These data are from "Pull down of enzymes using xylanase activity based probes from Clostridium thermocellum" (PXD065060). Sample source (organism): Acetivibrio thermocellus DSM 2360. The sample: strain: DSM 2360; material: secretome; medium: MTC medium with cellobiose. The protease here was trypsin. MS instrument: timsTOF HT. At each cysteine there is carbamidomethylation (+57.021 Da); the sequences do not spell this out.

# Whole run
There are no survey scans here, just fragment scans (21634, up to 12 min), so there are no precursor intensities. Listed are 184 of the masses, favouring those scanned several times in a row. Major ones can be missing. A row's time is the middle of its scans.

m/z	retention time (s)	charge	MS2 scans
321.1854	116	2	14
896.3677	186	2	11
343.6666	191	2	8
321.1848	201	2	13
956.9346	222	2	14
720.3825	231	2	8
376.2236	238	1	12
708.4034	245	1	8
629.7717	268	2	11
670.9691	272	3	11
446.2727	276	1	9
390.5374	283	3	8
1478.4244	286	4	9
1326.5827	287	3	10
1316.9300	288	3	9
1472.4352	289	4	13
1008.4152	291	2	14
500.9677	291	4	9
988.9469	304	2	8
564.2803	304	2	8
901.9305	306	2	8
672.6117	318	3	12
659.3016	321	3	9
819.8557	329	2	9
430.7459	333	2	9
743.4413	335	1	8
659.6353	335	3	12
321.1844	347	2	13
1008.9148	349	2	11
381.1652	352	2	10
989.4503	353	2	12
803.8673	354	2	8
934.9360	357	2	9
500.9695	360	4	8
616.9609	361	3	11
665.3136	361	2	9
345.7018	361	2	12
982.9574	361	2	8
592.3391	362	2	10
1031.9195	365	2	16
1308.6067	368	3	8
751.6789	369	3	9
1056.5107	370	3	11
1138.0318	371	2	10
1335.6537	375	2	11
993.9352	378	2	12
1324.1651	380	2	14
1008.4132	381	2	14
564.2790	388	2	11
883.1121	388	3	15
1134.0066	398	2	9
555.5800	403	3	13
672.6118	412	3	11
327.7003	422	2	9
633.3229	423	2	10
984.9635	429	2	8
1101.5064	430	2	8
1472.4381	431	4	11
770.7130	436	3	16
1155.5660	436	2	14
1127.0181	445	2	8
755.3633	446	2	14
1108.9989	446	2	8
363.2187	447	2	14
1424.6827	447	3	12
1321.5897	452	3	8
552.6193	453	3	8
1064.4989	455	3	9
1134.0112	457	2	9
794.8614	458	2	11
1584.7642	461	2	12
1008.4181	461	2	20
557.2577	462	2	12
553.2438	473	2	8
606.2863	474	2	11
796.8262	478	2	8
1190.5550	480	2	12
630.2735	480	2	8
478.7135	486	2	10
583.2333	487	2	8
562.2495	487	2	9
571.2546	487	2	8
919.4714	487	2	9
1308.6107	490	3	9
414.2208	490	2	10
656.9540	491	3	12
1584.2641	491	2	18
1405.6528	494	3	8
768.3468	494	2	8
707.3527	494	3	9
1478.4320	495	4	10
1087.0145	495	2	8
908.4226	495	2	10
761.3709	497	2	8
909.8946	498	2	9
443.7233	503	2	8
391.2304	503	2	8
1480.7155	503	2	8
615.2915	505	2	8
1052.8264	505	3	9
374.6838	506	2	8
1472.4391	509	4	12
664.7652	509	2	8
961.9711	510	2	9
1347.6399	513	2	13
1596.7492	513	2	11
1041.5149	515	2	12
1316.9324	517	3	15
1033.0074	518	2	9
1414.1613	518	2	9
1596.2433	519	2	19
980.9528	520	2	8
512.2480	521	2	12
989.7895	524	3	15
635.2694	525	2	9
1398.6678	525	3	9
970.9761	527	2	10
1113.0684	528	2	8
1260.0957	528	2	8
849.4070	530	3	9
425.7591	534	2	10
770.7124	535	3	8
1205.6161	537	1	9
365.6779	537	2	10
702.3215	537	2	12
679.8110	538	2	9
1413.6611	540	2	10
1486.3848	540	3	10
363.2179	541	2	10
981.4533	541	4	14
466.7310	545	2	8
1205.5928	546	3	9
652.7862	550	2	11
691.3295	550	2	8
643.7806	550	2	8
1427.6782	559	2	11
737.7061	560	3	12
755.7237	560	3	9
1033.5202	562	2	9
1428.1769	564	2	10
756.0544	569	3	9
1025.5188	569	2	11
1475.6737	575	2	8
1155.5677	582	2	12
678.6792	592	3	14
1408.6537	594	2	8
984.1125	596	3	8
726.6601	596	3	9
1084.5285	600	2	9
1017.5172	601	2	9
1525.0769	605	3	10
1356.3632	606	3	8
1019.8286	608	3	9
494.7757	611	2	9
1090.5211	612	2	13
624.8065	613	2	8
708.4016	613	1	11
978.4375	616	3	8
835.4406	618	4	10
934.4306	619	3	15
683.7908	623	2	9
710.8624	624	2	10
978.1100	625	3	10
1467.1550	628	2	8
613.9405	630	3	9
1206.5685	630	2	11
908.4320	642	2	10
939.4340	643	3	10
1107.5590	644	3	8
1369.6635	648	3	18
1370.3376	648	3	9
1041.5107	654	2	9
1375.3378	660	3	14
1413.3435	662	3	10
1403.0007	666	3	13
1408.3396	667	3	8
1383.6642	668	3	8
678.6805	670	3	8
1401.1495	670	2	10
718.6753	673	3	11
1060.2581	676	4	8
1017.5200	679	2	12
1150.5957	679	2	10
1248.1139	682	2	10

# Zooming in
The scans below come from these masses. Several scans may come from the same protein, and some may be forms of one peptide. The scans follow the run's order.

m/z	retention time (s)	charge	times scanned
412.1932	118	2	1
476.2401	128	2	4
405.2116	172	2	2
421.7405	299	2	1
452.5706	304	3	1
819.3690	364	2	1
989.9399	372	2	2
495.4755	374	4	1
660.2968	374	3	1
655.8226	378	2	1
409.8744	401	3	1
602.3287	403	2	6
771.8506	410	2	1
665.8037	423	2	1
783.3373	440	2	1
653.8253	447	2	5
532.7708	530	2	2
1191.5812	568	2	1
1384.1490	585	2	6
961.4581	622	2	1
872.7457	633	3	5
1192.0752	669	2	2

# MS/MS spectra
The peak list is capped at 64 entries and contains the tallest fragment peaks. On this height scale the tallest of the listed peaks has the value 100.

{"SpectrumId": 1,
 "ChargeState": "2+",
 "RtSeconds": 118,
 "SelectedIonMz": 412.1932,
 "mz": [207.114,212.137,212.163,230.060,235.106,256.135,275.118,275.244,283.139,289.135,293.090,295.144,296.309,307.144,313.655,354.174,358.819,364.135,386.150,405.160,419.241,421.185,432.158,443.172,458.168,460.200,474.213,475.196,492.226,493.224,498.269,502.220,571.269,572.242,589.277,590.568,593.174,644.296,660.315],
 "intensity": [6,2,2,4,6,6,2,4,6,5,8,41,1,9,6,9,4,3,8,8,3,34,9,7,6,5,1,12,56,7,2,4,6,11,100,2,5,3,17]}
Candidate: YAPANCK [0.99]
Ion assignments: a2 (207.114) | b2 (235.106) | internal PAN (283.139) | y2-H2O (289.135) | y5(2+) (295.144) | y2 (307.144) | internal APAN (354.174) | y3 (421.185) | internal PANC (443.172) | y4-H2O (474.213) | y4-NH3 (475.196) | y4 (492.226) | y5-NH3 (572.242) | y5 (589.277) | y6 (660.315)

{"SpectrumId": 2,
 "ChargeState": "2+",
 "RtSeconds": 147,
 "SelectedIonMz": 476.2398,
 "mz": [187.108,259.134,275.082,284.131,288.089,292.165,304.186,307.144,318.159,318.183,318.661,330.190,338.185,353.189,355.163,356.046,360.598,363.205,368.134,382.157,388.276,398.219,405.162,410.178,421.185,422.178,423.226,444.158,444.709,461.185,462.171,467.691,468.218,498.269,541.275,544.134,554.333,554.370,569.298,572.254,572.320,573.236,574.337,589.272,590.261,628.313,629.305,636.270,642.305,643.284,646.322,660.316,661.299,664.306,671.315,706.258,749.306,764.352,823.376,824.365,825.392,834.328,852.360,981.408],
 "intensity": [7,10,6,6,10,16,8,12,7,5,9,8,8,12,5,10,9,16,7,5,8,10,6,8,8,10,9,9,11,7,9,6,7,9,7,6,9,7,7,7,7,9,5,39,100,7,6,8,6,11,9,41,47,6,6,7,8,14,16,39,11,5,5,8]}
Against scan 1, the neutral mass is about 128.09 Da heavier. The peaks in common include scan 1's y2, y3, y5 and y6. Moved by the same mass: that scan's b2 to 363.205 (b3 here).
Candidate: KYAPANCK [0.98]
Ion assignments: b2 (292.165) | y2 (307.144) | b3 (363.205) | y3 (421.185) | y5-NH3 (572.254) | y5 (589.272) | b6-NH3 (628.313) | y6-NH3 (643.284) | y6 (660.316) | y7 (823.376)

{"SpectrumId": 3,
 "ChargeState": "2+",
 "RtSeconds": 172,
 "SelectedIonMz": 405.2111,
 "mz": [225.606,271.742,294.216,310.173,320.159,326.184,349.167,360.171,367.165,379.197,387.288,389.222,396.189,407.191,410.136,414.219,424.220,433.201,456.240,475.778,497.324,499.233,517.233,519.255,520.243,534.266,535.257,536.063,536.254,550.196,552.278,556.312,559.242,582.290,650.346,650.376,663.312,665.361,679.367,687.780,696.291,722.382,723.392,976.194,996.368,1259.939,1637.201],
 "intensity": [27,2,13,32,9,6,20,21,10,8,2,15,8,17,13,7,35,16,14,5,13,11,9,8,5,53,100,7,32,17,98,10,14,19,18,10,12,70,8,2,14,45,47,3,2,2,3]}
Candidate: SGIQNYK [0.99]
Ion assignments: y2 (310.173) | y3-NH3 (407.191) | y3 (424.220) | internal IQNY (519.255) | y4-H2O (534.266) | y4-NH3 (535.257) | y4 (552.278) | b6 (663.312) | y5 (665.361) | y6 (722.382)

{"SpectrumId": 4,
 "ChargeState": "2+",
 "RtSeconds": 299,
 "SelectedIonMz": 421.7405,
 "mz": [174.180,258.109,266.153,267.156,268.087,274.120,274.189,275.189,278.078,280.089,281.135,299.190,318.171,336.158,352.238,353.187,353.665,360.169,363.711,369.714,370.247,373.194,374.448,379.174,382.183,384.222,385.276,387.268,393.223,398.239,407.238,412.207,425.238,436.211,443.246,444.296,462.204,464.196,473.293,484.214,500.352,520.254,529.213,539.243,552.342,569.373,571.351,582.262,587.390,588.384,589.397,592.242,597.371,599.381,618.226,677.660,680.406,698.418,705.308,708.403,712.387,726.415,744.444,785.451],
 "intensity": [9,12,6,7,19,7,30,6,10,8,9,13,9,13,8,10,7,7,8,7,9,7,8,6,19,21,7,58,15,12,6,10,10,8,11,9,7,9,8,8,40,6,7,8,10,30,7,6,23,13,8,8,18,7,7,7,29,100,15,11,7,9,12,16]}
Candidate: GSES[Dehydrated]LLVR [0.60] / GSE[Dehydrated]SLLVR [0.25]
Ion assignments (top candidate): y2 (274.189) | y3-NH3 (370.247) | y7-H2O(2+) (384.222) | y3 (387.268) | y7(2+) (393.223) | internal ES[Dehydrated]LL (425.238) | y4 (500.352) | y5-NH3 (552.342) | y5 (569.373) | y6-H2O (680.406) | y6 (698.418) | y7 (785.451)

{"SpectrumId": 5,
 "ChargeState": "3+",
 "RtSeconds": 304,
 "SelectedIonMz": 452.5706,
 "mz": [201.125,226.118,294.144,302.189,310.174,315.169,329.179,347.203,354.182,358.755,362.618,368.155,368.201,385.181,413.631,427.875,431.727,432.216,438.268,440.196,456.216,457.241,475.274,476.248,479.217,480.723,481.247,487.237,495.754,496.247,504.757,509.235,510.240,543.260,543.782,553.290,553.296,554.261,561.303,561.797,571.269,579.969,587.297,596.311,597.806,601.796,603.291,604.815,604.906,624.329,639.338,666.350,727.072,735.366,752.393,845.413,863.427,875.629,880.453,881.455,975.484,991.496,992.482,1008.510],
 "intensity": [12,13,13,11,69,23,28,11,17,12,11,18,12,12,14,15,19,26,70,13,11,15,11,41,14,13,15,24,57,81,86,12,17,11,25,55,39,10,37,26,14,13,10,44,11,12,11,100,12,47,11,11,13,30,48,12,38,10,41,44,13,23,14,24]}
Candidate: FSLQQQADKYK [0.99]
Ion assignments: internal SL (201.125) | y2 (310.174) | internal SLQ (329.179) | internal QQQ (385.181) | y7-H2O(2+) (431.727) | y7-NH3(2+) (432.216) | y3 (438.268) | internal QQQA (456.216) | internal SLQQ (457.241) | b4 (476.248) | y8-H2O(2+) (495.754) | y8-NH3(2+) (496.247) | y8(2+) (504.757) | y4 (553.296) | y9(2+) (561.303) | y10-NH3(2+) (596.311) | y10(2+) (604.815) | y5 (624.329) | y6-NH3 (735.366) | y6 (752.393) | y7-NH3 (863.427) | y7 (880.453) | y7 iso1 (881.455) | y8-NH3 (991.496) | y8 (1008.510)

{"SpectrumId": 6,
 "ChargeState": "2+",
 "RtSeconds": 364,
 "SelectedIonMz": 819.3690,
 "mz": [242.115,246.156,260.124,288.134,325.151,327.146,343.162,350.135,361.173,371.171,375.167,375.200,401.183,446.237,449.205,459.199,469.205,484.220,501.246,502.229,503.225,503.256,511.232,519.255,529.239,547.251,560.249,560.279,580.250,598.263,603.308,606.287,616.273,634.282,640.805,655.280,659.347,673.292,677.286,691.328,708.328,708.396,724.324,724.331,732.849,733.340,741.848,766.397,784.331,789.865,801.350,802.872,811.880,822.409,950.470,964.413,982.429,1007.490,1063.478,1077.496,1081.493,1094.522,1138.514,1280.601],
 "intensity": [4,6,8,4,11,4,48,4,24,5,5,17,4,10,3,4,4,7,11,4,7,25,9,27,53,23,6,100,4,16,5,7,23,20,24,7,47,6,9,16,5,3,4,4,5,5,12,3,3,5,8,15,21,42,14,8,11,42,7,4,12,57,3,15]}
Candidate: AYDVVNEAVSDDANR [0.25]
Ion assignments: b3 (350.135) | b4 (449.205) | y6 (677.286)

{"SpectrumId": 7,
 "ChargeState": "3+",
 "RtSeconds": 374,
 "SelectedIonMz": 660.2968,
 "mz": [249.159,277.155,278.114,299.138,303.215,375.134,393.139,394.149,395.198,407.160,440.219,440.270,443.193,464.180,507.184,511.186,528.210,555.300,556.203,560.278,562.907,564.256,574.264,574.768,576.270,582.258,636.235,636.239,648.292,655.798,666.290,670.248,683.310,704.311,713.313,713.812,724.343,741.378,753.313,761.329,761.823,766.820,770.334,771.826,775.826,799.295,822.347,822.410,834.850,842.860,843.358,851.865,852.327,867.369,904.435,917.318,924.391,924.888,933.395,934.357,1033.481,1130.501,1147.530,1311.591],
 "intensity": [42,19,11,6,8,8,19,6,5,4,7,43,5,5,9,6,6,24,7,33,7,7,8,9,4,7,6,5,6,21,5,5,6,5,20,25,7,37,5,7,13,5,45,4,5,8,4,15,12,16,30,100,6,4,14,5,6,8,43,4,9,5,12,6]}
Candidate: LYYNDYNEYWDHKR [0.99]
Ion assignments: a2 (249.159) | b2 (277.155) | internal YN (278.114) | y2 (303.215) | internal YND (393.139) | b3 (440.219) | y3 (440.270) | internal NDYN (507.184) | y4 (555.300) | internal YYND (556.203) | y8(2+) (574.264) | y8(2+) iso1 (574.768) | y9(2+) (655.798) | y10-H2O(2+) (704.311) | y10(2+) (713.313) | y10(2+) iso1 (713.812) | y5-NH3 (724.343) | y5 (741.378) | y11-H2O(2+) (761.329) | y11-NH3(2+) (761.823) | y11(2+) (770.334) | y12-H2O(2+) (842.860) | y12-NH3(2+) (843.358) | y12(2+) (851.865) | y6 (904.435) | y13-H2O(2+) (924.391) | y13-NH3(2+) (924.888) | y13(2+) (933.395) | y7 (1033.481) | y8-NH3 (1130.501) | y8 (1147.530)

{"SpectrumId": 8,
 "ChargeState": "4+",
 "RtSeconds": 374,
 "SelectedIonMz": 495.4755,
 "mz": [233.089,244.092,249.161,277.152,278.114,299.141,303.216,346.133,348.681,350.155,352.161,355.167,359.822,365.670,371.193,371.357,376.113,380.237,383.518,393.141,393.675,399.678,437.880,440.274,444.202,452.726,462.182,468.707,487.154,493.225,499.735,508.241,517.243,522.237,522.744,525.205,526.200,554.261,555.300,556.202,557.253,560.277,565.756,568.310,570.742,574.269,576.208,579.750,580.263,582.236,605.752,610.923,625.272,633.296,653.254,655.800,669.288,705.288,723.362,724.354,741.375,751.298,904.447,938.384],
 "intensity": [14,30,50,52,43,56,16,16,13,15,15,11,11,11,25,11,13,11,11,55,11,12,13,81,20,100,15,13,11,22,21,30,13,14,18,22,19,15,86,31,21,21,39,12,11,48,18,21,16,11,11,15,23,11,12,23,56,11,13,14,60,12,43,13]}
Same neutral mass as scan 7, at another charge and at about the same time. Shared peaks include that scan's b2, y2, y3, y4, y5, y6, y8(2+) and y9(2+).
Candidate: LYYNDYNEYWDHKR [0.99]
Ion assignments: internal NE (244.092) | a2 (249.161) | b2 (277.152) | internal YN (278.114) | y2 (303.216) | y5(2+) (371.193) | internal YND (393.141) | y3 (440.274) | y6(2+) (452.726) | y7-H2O(2+) (508.241) | y7(2+) (517.243) | b4 (554.261) | y4 (555.300) | internal YYND (556.202) | y8-NH3(2+) (565.756) | y8(2+) (574.269) | y9(2+) (655.800) | b5 (669.288) | y5-NH3 (724.354) | y5 (741.375) | y6 (904.447)

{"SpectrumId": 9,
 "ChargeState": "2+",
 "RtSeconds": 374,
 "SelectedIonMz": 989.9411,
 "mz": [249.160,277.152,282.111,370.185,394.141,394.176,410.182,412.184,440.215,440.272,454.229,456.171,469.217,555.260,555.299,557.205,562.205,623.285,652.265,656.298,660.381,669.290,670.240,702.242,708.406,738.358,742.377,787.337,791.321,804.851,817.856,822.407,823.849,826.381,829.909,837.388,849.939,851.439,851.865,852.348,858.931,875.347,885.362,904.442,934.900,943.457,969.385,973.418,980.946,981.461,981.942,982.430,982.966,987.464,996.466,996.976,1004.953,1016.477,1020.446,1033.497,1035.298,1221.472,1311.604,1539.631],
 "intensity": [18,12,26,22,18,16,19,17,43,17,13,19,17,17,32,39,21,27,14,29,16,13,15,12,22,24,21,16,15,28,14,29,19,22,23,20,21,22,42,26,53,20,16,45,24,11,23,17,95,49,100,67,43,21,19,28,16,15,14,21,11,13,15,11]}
Same neutral mass as scan 7, at another charge and at about the same time. The peaks in common include scan 7's b2, b3, y3, y4, y6, y7 and y12(2+).
Candidate: LYYNDYNEYWDHKR [0.99]
Ion assignments: a2 (249.160) | b2 (277.152) | b3 (440.215) | y3 (440.272) | y4 (555.299) | b5-NH3 (652.265) | b5 (669.290) | y12(2+) (851.865) | y6 (904.442) | precursor-H2O(2+) (980.946) | y7-NH3 (1016.477) | y7 (1033.497) | b9-NH3 (1221.472) | b11 (1539.631)

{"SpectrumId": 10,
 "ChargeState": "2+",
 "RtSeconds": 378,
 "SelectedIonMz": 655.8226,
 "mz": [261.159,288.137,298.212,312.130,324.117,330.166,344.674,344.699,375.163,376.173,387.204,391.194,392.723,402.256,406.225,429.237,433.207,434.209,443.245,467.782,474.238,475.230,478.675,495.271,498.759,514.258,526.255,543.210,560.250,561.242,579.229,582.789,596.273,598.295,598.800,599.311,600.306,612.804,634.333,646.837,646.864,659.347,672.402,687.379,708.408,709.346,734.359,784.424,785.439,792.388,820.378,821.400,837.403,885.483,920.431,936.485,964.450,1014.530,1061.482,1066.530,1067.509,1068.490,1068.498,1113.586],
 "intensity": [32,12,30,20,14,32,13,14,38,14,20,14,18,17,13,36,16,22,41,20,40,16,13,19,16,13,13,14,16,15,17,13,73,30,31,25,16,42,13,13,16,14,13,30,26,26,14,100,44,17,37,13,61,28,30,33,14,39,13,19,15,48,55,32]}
Candidate: SPW[Trp->Kynurenin]VQIYGDNK [0.85]
Ion assignments: y2 (261.159) | b3 (375.163) | internal PW[Trp->Kynurenin]V (387.204) | y4 (433.207) | b4 (474.238) | y5 (596.273) | y6 (709.346) | y7-NH3 (820.378) | y7 (837.403) | y8 (936.485)

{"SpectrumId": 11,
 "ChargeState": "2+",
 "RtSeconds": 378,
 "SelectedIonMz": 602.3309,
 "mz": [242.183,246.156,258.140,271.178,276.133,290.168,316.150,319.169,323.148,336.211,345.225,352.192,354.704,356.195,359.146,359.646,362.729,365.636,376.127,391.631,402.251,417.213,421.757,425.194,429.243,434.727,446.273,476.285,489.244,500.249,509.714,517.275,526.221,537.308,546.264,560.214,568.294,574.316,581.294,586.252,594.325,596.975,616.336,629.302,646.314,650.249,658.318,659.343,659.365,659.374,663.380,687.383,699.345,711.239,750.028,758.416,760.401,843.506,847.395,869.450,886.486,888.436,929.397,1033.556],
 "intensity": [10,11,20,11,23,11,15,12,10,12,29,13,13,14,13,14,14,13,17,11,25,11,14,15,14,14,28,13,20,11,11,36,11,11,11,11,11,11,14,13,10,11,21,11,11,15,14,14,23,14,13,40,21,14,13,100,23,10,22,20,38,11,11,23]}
Candidate: AVFQAAVDINR [0.99]
Ion assignments: y3 (402.251) | y8-H2O(2+) (434.727) | b5-NH3 (500.249) | b5 (517.275) | y5 (616.336) | b7 (687.383) | y7 (758.416) | y8-NH3 (869.450) | y8 (886.486) | y9 (1033.556)

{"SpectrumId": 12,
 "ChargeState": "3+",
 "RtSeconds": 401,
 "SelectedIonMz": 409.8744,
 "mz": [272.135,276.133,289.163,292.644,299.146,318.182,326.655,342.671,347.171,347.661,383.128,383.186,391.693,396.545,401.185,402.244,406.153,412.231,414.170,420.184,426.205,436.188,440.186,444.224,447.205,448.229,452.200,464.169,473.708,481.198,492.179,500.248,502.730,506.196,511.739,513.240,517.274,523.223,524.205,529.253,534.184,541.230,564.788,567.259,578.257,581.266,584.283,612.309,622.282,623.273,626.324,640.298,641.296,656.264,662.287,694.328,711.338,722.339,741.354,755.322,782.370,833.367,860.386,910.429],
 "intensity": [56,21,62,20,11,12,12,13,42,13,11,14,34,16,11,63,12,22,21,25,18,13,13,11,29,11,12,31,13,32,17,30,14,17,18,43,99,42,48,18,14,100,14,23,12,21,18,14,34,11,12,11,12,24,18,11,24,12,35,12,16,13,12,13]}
Against scan 11, the neutral mass is about 23.95 Da heavier. Recurring here: that scan's b5 and y3. Moved by the same mass: scan 11's y5 to 640.298, y7 to 782.370, y8 to 910.429.
Candidate: AVFQAAVDINR and an aluminium ion in place of three protons (+23.958 Da), position not fixed by the fragments [0.90]
Ion assignments: y2-NH3 (272.135) | internal FQ (276.133) | y2 (289.163) | b3 (318.182) | y6-H2O(2+) (347.171) | y6-NH3(2+) (347.661) | y7(2+) (391.693) | y3 (402.244) | y8-NH3(2+) (447.205) | b5-NH3 (500.248) | b5 (517.274) | y4-H2O (523.223) | y4-NH3 (524.205) | y9(2+) (529.253) | y4 (541.230) | y5-H2O (622.282) | y5-NH3 (623.273) | y5 (640.298) | y6 (711.338) | y7 (782.370) | y8 (910.429)

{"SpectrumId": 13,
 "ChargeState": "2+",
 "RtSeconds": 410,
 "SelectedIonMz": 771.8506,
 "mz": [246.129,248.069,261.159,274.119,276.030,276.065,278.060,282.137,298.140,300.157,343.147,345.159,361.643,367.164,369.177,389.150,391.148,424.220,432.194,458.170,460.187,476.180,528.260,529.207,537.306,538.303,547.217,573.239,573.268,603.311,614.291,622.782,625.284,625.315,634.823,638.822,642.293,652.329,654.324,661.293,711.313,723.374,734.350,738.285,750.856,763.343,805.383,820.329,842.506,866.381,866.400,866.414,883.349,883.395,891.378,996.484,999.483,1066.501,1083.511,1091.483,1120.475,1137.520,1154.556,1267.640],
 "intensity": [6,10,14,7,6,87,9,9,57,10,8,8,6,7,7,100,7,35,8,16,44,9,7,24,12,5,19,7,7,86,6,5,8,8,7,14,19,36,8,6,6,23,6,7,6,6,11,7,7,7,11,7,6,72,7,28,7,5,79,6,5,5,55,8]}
Candidate: DCIASICAN[Deamidated]LYNK [0.99]
Ion assignments: a2 (248.069) | y2 (261.159) | b2 (276.065) | internal AN[Deamidated]L (300.157) | internal CIA (345.159) | b3 (389.150) | y3 (424.220) | a4 (432.194) | b4 (460.187) | b5-H2O (529.207) | y4 (537.306) | b5 (547.217) | y11-H2O(2+) (625.315) | b6-H2O (642.293) | y5 (652.329) | y6 (723.374) | precursor-NH3(2+) (763.343) | b7 (820.329) | y7-NH3 (866.381) | y7 (883.395) | b8 (891.378) | y8 (996.484) | y9-NH3 (1066.501) | y9 (1083.511) | y10-NH3 (1137.520) | y10 (1154.556) | y11 (1267.640)

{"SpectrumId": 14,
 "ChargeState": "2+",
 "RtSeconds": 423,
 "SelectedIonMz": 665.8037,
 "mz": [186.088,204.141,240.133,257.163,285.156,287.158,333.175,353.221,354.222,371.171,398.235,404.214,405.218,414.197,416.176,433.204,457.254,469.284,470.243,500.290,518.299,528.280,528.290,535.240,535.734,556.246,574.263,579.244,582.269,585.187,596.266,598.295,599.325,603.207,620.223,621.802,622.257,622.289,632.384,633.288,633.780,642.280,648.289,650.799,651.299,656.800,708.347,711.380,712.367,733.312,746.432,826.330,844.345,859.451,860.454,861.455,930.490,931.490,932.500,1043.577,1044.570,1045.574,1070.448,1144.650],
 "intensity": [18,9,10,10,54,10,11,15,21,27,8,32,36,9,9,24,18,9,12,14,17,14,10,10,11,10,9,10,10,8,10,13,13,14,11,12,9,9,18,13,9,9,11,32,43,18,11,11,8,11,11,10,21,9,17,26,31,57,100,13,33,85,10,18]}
Candidate: SPWVQIYGDNK plus an aluminium ion in place of three protons (+23.958 Da), site not determined [0.40]
Ion assignments: b3 (371.171) | b4 (470.243) | b5 (598.295) | y5-NH3 (603.207) | y5 (620.223) | y10(2+) (622.289) | precursor-H2O(2+) (656.800) | b6 (711.380) | y6 (733.312) | y7-NH3 (844.345) | b9 (1070.448)

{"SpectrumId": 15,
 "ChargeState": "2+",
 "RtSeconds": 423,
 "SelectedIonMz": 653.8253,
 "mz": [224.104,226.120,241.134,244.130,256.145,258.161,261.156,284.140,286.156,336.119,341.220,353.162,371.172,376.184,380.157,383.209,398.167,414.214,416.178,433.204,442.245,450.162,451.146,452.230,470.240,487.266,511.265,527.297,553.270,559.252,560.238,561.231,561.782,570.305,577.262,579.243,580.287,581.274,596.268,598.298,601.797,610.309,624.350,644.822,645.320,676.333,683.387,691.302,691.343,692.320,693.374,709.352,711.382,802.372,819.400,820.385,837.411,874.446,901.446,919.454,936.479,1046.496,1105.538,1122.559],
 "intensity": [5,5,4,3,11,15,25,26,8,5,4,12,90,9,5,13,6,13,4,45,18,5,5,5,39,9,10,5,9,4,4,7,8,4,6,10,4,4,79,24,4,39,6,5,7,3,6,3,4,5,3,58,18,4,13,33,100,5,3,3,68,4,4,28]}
Relative to scan 10, the neutral mass is about 3.99 Da lighter. The peaks in common include that scan's y2, y4, y5, y6, y7 and y8. Moved by the same mass: scan 10's b3 to 371.172, b4 to 470.240.
Candidate: SPWVQIYGDNK [0.99]
Ion assignments: y2-NH3 (244.130) | internal PW-CO (256.145) | internal WV-CO (258.161) | y2 (261.156) | internal PW (284.140) | internal WV (286.156) | internal YGD (336.119) | internal VQI (341.220) | b3-H2O (353.162) | b3 (371.172) | y3 (376.184) | internal PWV (383.209) | internal WVQ (414.214) | y4-NH3 (416.178) | y4 (433.204) | a4 (442.245) | internal YGDN (450.162) | b4-H2O (452.230) | b4 (470.240) | internal PWVQ (511.265) | internal WVQI (527.297) | y9-NH3(2+) (553.270) | y9(2+) (561.782) | a5 (570.305) | y5-NH3 (579.243) | b5-H2O (580.287) | b5-NH3 (581.274) | y5 (596.268) | b5 (598.298) | y10-NH3(2+) (601.797) | y10(2+) (610.309) | internal PWVQI (624.350) | precursor-H2O(2+) (644.822) | precursor-H2O(2+) iso1 (645.320) | a6 (683.387) | y6-H2O (691.343) | y6-NH3 (692.320) | b6-H2O (693.374) | y6 (709.352) | b6 (711.382) | y7-H2O (819.400) | y7-NH3 (820.385) | y7 (837.411) | b7 (874.446) | y8-NH3 (919.454) | y8 (936.479) | b9 (1046.496) | y9-NH3 (1105.538) | y9 (1122.559)

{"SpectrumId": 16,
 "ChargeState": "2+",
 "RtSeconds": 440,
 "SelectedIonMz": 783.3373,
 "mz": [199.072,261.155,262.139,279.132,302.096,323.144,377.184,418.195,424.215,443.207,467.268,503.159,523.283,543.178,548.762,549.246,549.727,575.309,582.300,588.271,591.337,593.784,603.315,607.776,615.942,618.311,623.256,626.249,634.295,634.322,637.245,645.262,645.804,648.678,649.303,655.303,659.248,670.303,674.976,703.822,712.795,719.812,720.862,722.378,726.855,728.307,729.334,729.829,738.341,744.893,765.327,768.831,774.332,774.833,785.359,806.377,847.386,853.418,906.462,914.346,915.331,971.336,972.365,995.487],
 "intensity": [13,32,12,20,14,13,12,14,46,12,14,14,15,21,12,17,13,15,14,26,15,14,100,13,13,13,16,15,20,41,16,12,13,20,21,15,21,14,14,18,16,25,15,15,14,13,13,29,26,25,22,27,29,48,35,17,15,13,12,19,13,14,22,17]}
Candidate: DCIASICANLYNK with an aluminium ion in place of three protons (+23.958 Da) (unlocalised) [0.30]
Ion assignments: y2 (261.155) | y3 (424.215) | y5-NH3 (634.322) | y6 (722.378) | precursor-H2O(2+) (774.332) | precursor-NH3(2+) (774.833) | b8 (915.331) | y8 (995.487)

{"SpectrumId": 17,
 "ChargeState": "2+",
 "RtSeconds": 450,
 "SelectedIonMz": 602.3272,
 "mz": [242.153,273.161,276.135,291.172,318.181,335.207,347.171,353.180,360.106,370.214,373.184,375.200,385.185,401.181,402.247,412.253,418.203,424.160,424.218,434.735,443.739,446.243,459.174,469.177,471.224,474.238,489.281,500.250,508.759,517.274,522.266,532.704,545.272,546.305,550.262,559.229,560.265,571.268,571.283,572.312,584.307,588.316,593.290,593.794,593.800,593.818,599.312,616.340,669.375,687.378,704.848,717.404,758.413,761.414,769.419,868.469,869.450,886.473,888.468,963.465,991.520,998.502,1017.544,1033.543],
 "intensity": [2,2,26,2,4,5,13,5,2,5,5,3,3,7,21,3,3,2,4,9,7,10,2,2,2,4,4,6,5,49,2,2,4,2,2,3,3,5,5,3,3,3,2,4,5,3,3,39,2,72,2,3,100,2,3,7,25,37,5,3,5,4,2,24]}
The same precursor as scan 11. The peaks in common include scan 11's b5, b7, y3, y5, y7, y8 and y9.
Candidate: AVFQAAVDINR [0.99]
Ion assignments: internal FQ (276.135) | b3 (318.181) | internal FQA (347.171) | internal VFQ (375.200) | y3 (402.247) | y8-H2O(2+) (434.735) | y8(2+) (443.739) | b4 (446.243) | a5 (489.281) | b5-NH3 (500.250) | y9-NH3(2+) (508.759) | b5 (517.274) | b6-NH3 (571.283) | b6 (588.316) | precursor-NH3(2+) (593.818) | y5-NH3 (599.312) | y5 (616.340) | b7-H2O (669.375) | b7 (687.378) | y7 (758.413) | y8-H2O (868.469) | y8-NH3 (869.450) | y8 (886.473) | y9 (1033.543)

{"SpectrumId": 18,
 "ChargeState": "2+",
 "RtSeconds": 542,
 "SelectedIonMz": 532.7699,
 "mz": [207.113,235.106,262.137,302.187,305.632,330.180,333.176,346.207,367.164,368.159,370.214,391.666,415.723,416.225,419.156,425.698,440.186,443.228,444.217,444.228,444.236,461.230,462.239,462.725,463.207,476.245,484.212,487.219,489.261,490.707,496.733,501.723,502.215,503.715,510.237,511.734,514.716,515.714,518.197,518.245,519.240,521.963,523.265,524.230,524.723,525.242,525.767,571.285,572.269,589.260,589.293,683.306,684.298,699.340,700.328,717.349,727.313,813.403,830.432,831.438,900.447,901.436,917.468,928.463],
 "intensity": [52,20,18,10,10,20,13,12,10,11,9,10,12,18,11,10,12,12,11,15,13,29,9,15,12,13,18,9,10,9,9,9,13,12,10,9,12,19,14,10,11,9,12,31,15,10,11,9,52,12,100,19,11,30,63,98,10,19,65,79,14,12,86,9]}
Compared with scan 5, this peptide measures about 291.16 Da lighter. Recurring here: that scan's b4. Shifted by that mass, divided by the ion's charge: scan 5's y4 to 262.137 (y2 here), y6 to 461.230 (y4 here), y7 to 589.293 (y5 here), y8 to 717.349 (y6 here), y9(2+) to 415.723 (y7(2+) here).
Candidate: FSLQQQADK [0.99]
Ion assignments: a2 (207.113) | b2 (235.106) | y2 (262.137) | b3-H2O (330.180) | y3 (333.176) | y7(2+) (415.723) | y4-H2O (443.228) | y4-NH3 (444.217) | y4 (461.230) | b4 (476.245) | y5-H2O (571.285) | y5-NH3 (572.269) | y5 (589.293) | y6-H2O (699.340) | y6-NH3 (700.328) | y6 (717.349) | y7-NH3 (813.403) | y7 (830.432) | y8-NH3 (900.447) | y8 (917.468)

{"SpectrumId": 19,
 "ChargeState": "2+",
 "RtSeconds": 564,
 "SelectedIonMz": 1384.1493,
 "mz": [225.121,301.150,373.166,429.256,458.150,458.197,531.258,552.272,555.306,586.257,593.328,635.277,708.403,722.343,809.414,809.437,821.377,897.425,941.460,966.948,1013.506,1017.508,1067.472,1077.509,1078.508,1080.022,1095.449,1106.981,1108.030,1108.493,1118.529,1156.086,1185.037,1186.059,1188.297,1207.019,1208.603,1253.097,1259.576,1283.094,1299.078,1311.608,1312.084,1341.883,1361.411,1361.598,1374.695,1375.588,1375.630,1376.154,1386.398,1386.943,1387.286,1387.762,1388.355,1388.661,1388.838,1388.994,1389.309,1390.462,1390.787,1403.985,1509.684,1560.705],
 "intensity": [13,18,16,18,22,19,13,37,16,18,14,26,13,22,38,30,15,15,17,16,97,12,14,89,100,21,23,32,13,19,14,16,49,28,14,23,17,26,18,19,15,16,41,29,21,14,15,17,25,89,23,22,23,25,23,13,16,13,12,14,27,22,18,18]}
Candidate: GLLDGVGMQSHINADMN[Deamidated]GFSGIQNYK [0.50]
Ion assignments: y4 (552.272) | b6 (555.306) | y7 (809.414) | y9 (1013.506) | b11-H2O (1077.509) | b11-NH3 (1078.508) | y20(2+) (1106.981) | b22(2+) (1108.493) | y22(2+) (1185.037) | b12 (1208.603) | y11 (1259.576) | y24(2+) (1299.078) | precursor-NH3(2+) (1375.630)

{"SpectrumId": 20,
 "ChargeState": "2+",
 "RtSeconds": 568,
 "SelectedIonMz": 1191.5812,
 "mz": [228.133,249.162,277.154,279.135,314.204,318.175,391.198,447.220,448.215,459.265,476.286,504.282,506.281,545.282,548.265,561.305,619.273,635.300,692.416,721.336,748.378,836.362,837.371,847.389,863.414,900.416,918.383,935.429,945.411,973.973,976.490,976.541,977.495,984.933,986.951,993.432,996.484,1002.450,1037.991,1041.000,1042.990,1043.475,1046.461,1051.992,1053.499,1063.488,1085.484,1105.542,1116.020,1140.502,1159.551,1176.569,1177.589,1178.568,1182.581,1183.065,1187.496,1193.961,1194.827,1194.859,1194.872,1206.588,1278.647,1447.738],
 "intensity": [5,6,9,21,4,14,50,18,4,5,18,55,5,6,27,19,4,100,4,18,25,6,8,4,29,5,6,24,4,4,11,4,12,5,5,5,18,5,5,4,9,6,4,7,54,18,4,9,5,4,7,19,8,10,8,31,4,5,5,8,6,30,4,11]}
Candidate: YINIGCDVQITELDISTENGK [0.99]
Ion assignments: internal IN (228.133) | a2 (249.162) | b2 (277.154) | y3 (318.175) | b3 (391.198) | y4 (447.220) | a4 (476.286) | b4 (504.282) | y5 (548.265) | b5 (561.305) | y6 (635.300) | b6 (721.336) | y7 (748.378) | b7 (836.362) | y8 (863.414) | b8 (935.429) | y9 (976.490) | y9 iso1 (977.495) | y18(2+) (996.484) | b9-NH3 (1046.461) | y19(2+) (1053.499) | b9 (1063.488) | y10 (1105.542) | b10-NH3 (1159.551) | b10 (1176.569) | precursor-H2O(2+) (1182.581) | precursor-NH3(2+) (1183.065) | y11 (1206.588) | y13 (1447.738)

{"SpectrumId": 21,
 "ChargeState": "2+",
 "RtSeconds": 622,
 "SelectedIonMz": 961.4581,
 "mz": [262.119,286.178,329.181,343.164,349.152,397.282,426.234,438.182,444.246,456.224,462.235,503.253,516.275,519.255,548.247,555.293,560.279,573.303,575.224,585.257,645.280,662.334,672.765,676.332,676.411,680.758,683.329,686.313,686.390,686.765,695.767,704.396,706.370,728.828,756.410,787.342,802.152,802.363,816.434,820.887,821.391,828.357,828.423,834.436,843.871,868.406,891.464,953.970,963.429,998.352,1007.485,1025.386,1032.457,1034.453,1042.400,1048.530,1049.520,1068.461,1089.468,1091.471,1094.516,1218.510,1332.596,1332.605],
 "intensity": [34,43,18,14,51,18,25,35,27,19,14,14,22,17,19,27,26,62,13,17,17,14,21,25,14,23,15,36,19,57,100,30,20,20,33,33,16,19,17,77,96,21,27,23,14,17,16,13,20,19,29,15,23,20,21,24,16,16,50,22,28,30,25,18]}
Candidate: SVVASFIEGASSTTFCMK [0.99]
Ion assignments: b3 (286.178) | b5-H2O (426.234) | y3 (438.182) | b5 (444.246) | b6-H2O (573.303) | y4 (585.257) | y5 (686.313) | b7-H2O (686.390) | b7 (704.396) | y6 (787.342) | y16(2+) (868.406) | y9 (1032.457) | b11 (1048.530) | y10 (1089.468) | y11 (1218.510)

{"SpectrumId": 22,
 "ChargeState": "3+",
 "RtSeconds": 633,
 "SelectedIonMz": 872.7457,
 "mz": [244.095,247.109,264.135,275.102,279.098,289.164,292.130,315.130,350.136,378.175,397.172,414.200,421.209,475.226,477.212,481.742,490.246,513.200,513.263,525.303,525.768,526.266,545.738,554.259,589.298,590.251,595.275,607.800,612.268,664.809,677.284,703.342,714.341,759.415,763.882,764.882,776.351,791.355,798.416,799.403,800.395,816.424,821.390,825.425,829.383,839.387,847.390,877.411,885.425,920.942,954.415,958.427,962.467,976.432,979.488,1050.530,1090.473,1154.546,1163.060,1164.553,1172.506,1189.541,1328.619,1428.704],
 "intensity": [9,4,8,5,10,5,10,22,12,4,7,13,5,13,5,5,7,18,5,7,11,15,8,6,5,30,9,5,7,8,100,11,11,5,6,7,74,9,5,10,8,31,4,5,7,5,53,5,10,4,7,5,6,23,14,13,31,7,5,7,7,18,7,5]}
Candidate: QYPSLNLYAYDVVNEAVSDDANR [0.99]
Ion assignments: internal NE (244.095) | a2 (264.135) | b2-NH3 (275.102) | internal YD (279.098) | y2 (289.164) | b2 (292.130) | internal NEA (315.130) | internal AYD (350.136) | internal VNEA (414.200) | y4 (475.226) | internal YAYD (513.200) | internal PSLNL (525.303) | y10(2+) (545.738) | b5 (589.298) | y5 (590.251) | y11(2+) (595.275) | y6 (677.284) | b6 (703.342) | y7 (776.351) | b7-H2O (798.416) | b7-NH3 (799.403) | b7 (816.424) | y8-H2O (829.383) | y8 (847.390) | y9-H2O (958.427) | b8-NH3 (962.467) | y9 (976.432) | b8 (979.488) | b9 (1050.530) | y10 (1090.473) | y21-NH3(2+) (1154.546) | y21(2+) (1163.060) | y11-NH3 (1172.506) | y11 (1189.541) | b11 (1328.619)

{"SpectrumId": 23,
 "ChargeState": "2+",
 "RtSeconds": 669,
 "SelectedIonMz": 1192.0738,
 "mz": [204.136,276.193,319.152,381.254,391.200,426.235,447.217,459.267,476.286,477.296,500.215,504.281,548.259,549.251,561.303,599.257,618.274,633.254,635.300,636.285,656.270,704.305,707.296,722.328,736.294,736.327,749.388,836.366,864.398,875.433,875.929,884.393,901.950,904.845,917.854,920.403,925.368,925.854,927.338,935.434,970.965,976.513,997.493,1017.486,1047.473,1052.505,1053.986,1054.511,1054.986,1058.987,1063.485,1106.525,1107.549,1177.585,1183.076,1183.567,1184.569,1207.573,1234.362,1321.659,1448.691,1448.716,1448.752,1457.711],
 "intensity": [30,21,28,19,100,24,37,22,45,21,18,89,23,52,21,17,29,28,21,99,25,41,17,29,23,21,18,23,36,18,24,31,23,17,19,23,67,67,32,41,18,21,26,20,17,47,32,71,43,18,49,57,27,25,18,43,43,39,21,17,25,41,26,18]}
Against scan 20, this peptide measures about 0.99 Da heavier. Shared peaks include scan 20's b3, b4, b5, b7, b8 and b9. Shifted by that mass: scan 20's y5 to 549.251, y6 to 636.285, y8 to 864.398, y10 to 1106.525, y11 to 1207.573.
Candidate: YINIGCDVQITELDISTEN[Deamidated]GK [0.85]
Ion assignments: y2 (204.136) | b3 (391.200) | a4 (476.286) | b4 (504.281) | y5 (549.251) | b5 (561.303) | y6-H2O (618.274) | y6 (636.285) | b6-NH3 (704.305) | b7 (836.366) | y8 (864.398) | b8 (935.434) | y19(2+) (1053.986) | b9 (1063.485) | y10 (1106.525) | precursor-H2O(2+) (1183.076) | precursor-NH3(2+) (1183.567) | y11 (1207.573) | y13 (1448.716)

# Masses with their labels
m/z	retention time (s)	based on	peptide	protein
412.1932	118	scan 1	YAPANCK	Beta-xylanase (A3DDW7)
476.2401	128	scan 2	KYAPANCK	Beta-xylanase (A3DDW7)
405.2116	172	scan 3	SGIQNYK	Beta-xylanase (A3DDW7)
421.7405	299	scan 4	GSES[Dehydrated]LLVR (site uncertain)	Beta-xylanase (A3DDW7)
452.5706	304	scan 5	FSLQQQADKYK	Beta-xylanase (A3DDW7)
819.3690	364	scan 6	AYDVVNEAVSDDANR (only a guess)	Beta-xylanase (A3DDW7), if the peptide is right
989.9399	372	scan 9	LYYNDYNEYWDHKR	Beta-xylanase (A3DDW7)
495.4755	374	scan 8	LYYNDYNEYWDHKR	Beta-xylanase (A3DDW7)
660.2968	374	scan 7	LYYNDYNEYWDHKR	Beta-xylanase (A3DDW7)
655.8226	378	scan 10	SPW[Trp->Kynurenin]VQIYGDNK	Beta-xylanase (A3DDW7)
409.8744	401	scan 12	AVFQAAVDINR, carrying an aluminium ion in place of three protons (+23.958 Da) at an undetermined site	Beta-xylanase (A3DDW7)
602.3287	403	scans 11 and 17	AVFQAAVDINR	Beta-xylanase (A3DDW7)
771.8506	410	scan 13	DCIASICAN[Deamidated]LYNK	Beta-xylanase (A3DDW7)
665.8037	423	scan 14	SPWVQIYGDNK with an aluminium ion in place of three protons (+23.958 Da); the site is not settled (only a guess)	Beta-xylanase (A3DDW7), if the peptide is right
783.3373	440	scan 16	DCIASICANLYNK with an aluminium ion in place of three protons (+23.958 Da) (unlocalised) (only a guess)	Beta-xylanase (A3DDW7), if the peptide is right
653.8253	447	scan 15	SPWVQIYGDNK	Beta-xylanase (A3DDW7)
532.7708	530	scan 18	FSLQQQADK	Beta-xylanase (A3DDW7)
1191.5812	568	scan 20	YINIGCDVQITELDISTENGK	Beta-xylanase (A3DDW7)
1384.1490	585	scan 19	GLLDGVGMQSHINADMN[Deamidated]GFSGIQNYK (uncertain)	Beta-xylanase (A3DDW7), if the peptide is right
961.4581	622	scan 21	SVVASFIEGASSTTFCMK	Beta-xylanase (A3DDW7)
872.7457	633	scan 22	QYPSLNLYAYDVVNEAVSDDANR	Beta-xylanase (A3DDW7)
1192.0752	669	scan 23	YINIGCDVQITELDISTEN[Deamidated]GK	Beta-xylanase (A3DDW7)

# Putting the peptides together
- Scans 1, 2, 3, 4, 5, 7, 8, 9, 10, 11, 12, 13, 15, 17, 18, 20, 21, 22 and 23: 13 peptides of Beta-xylanase (Cthe_0912, A3DDW7). These scans cover residues 323-345, 362-372, 383-417, 437-443, 449-491, 598-605 and 632-649 of its 1077 residues. Scans 6, 14, 16 and 19 may belong here too.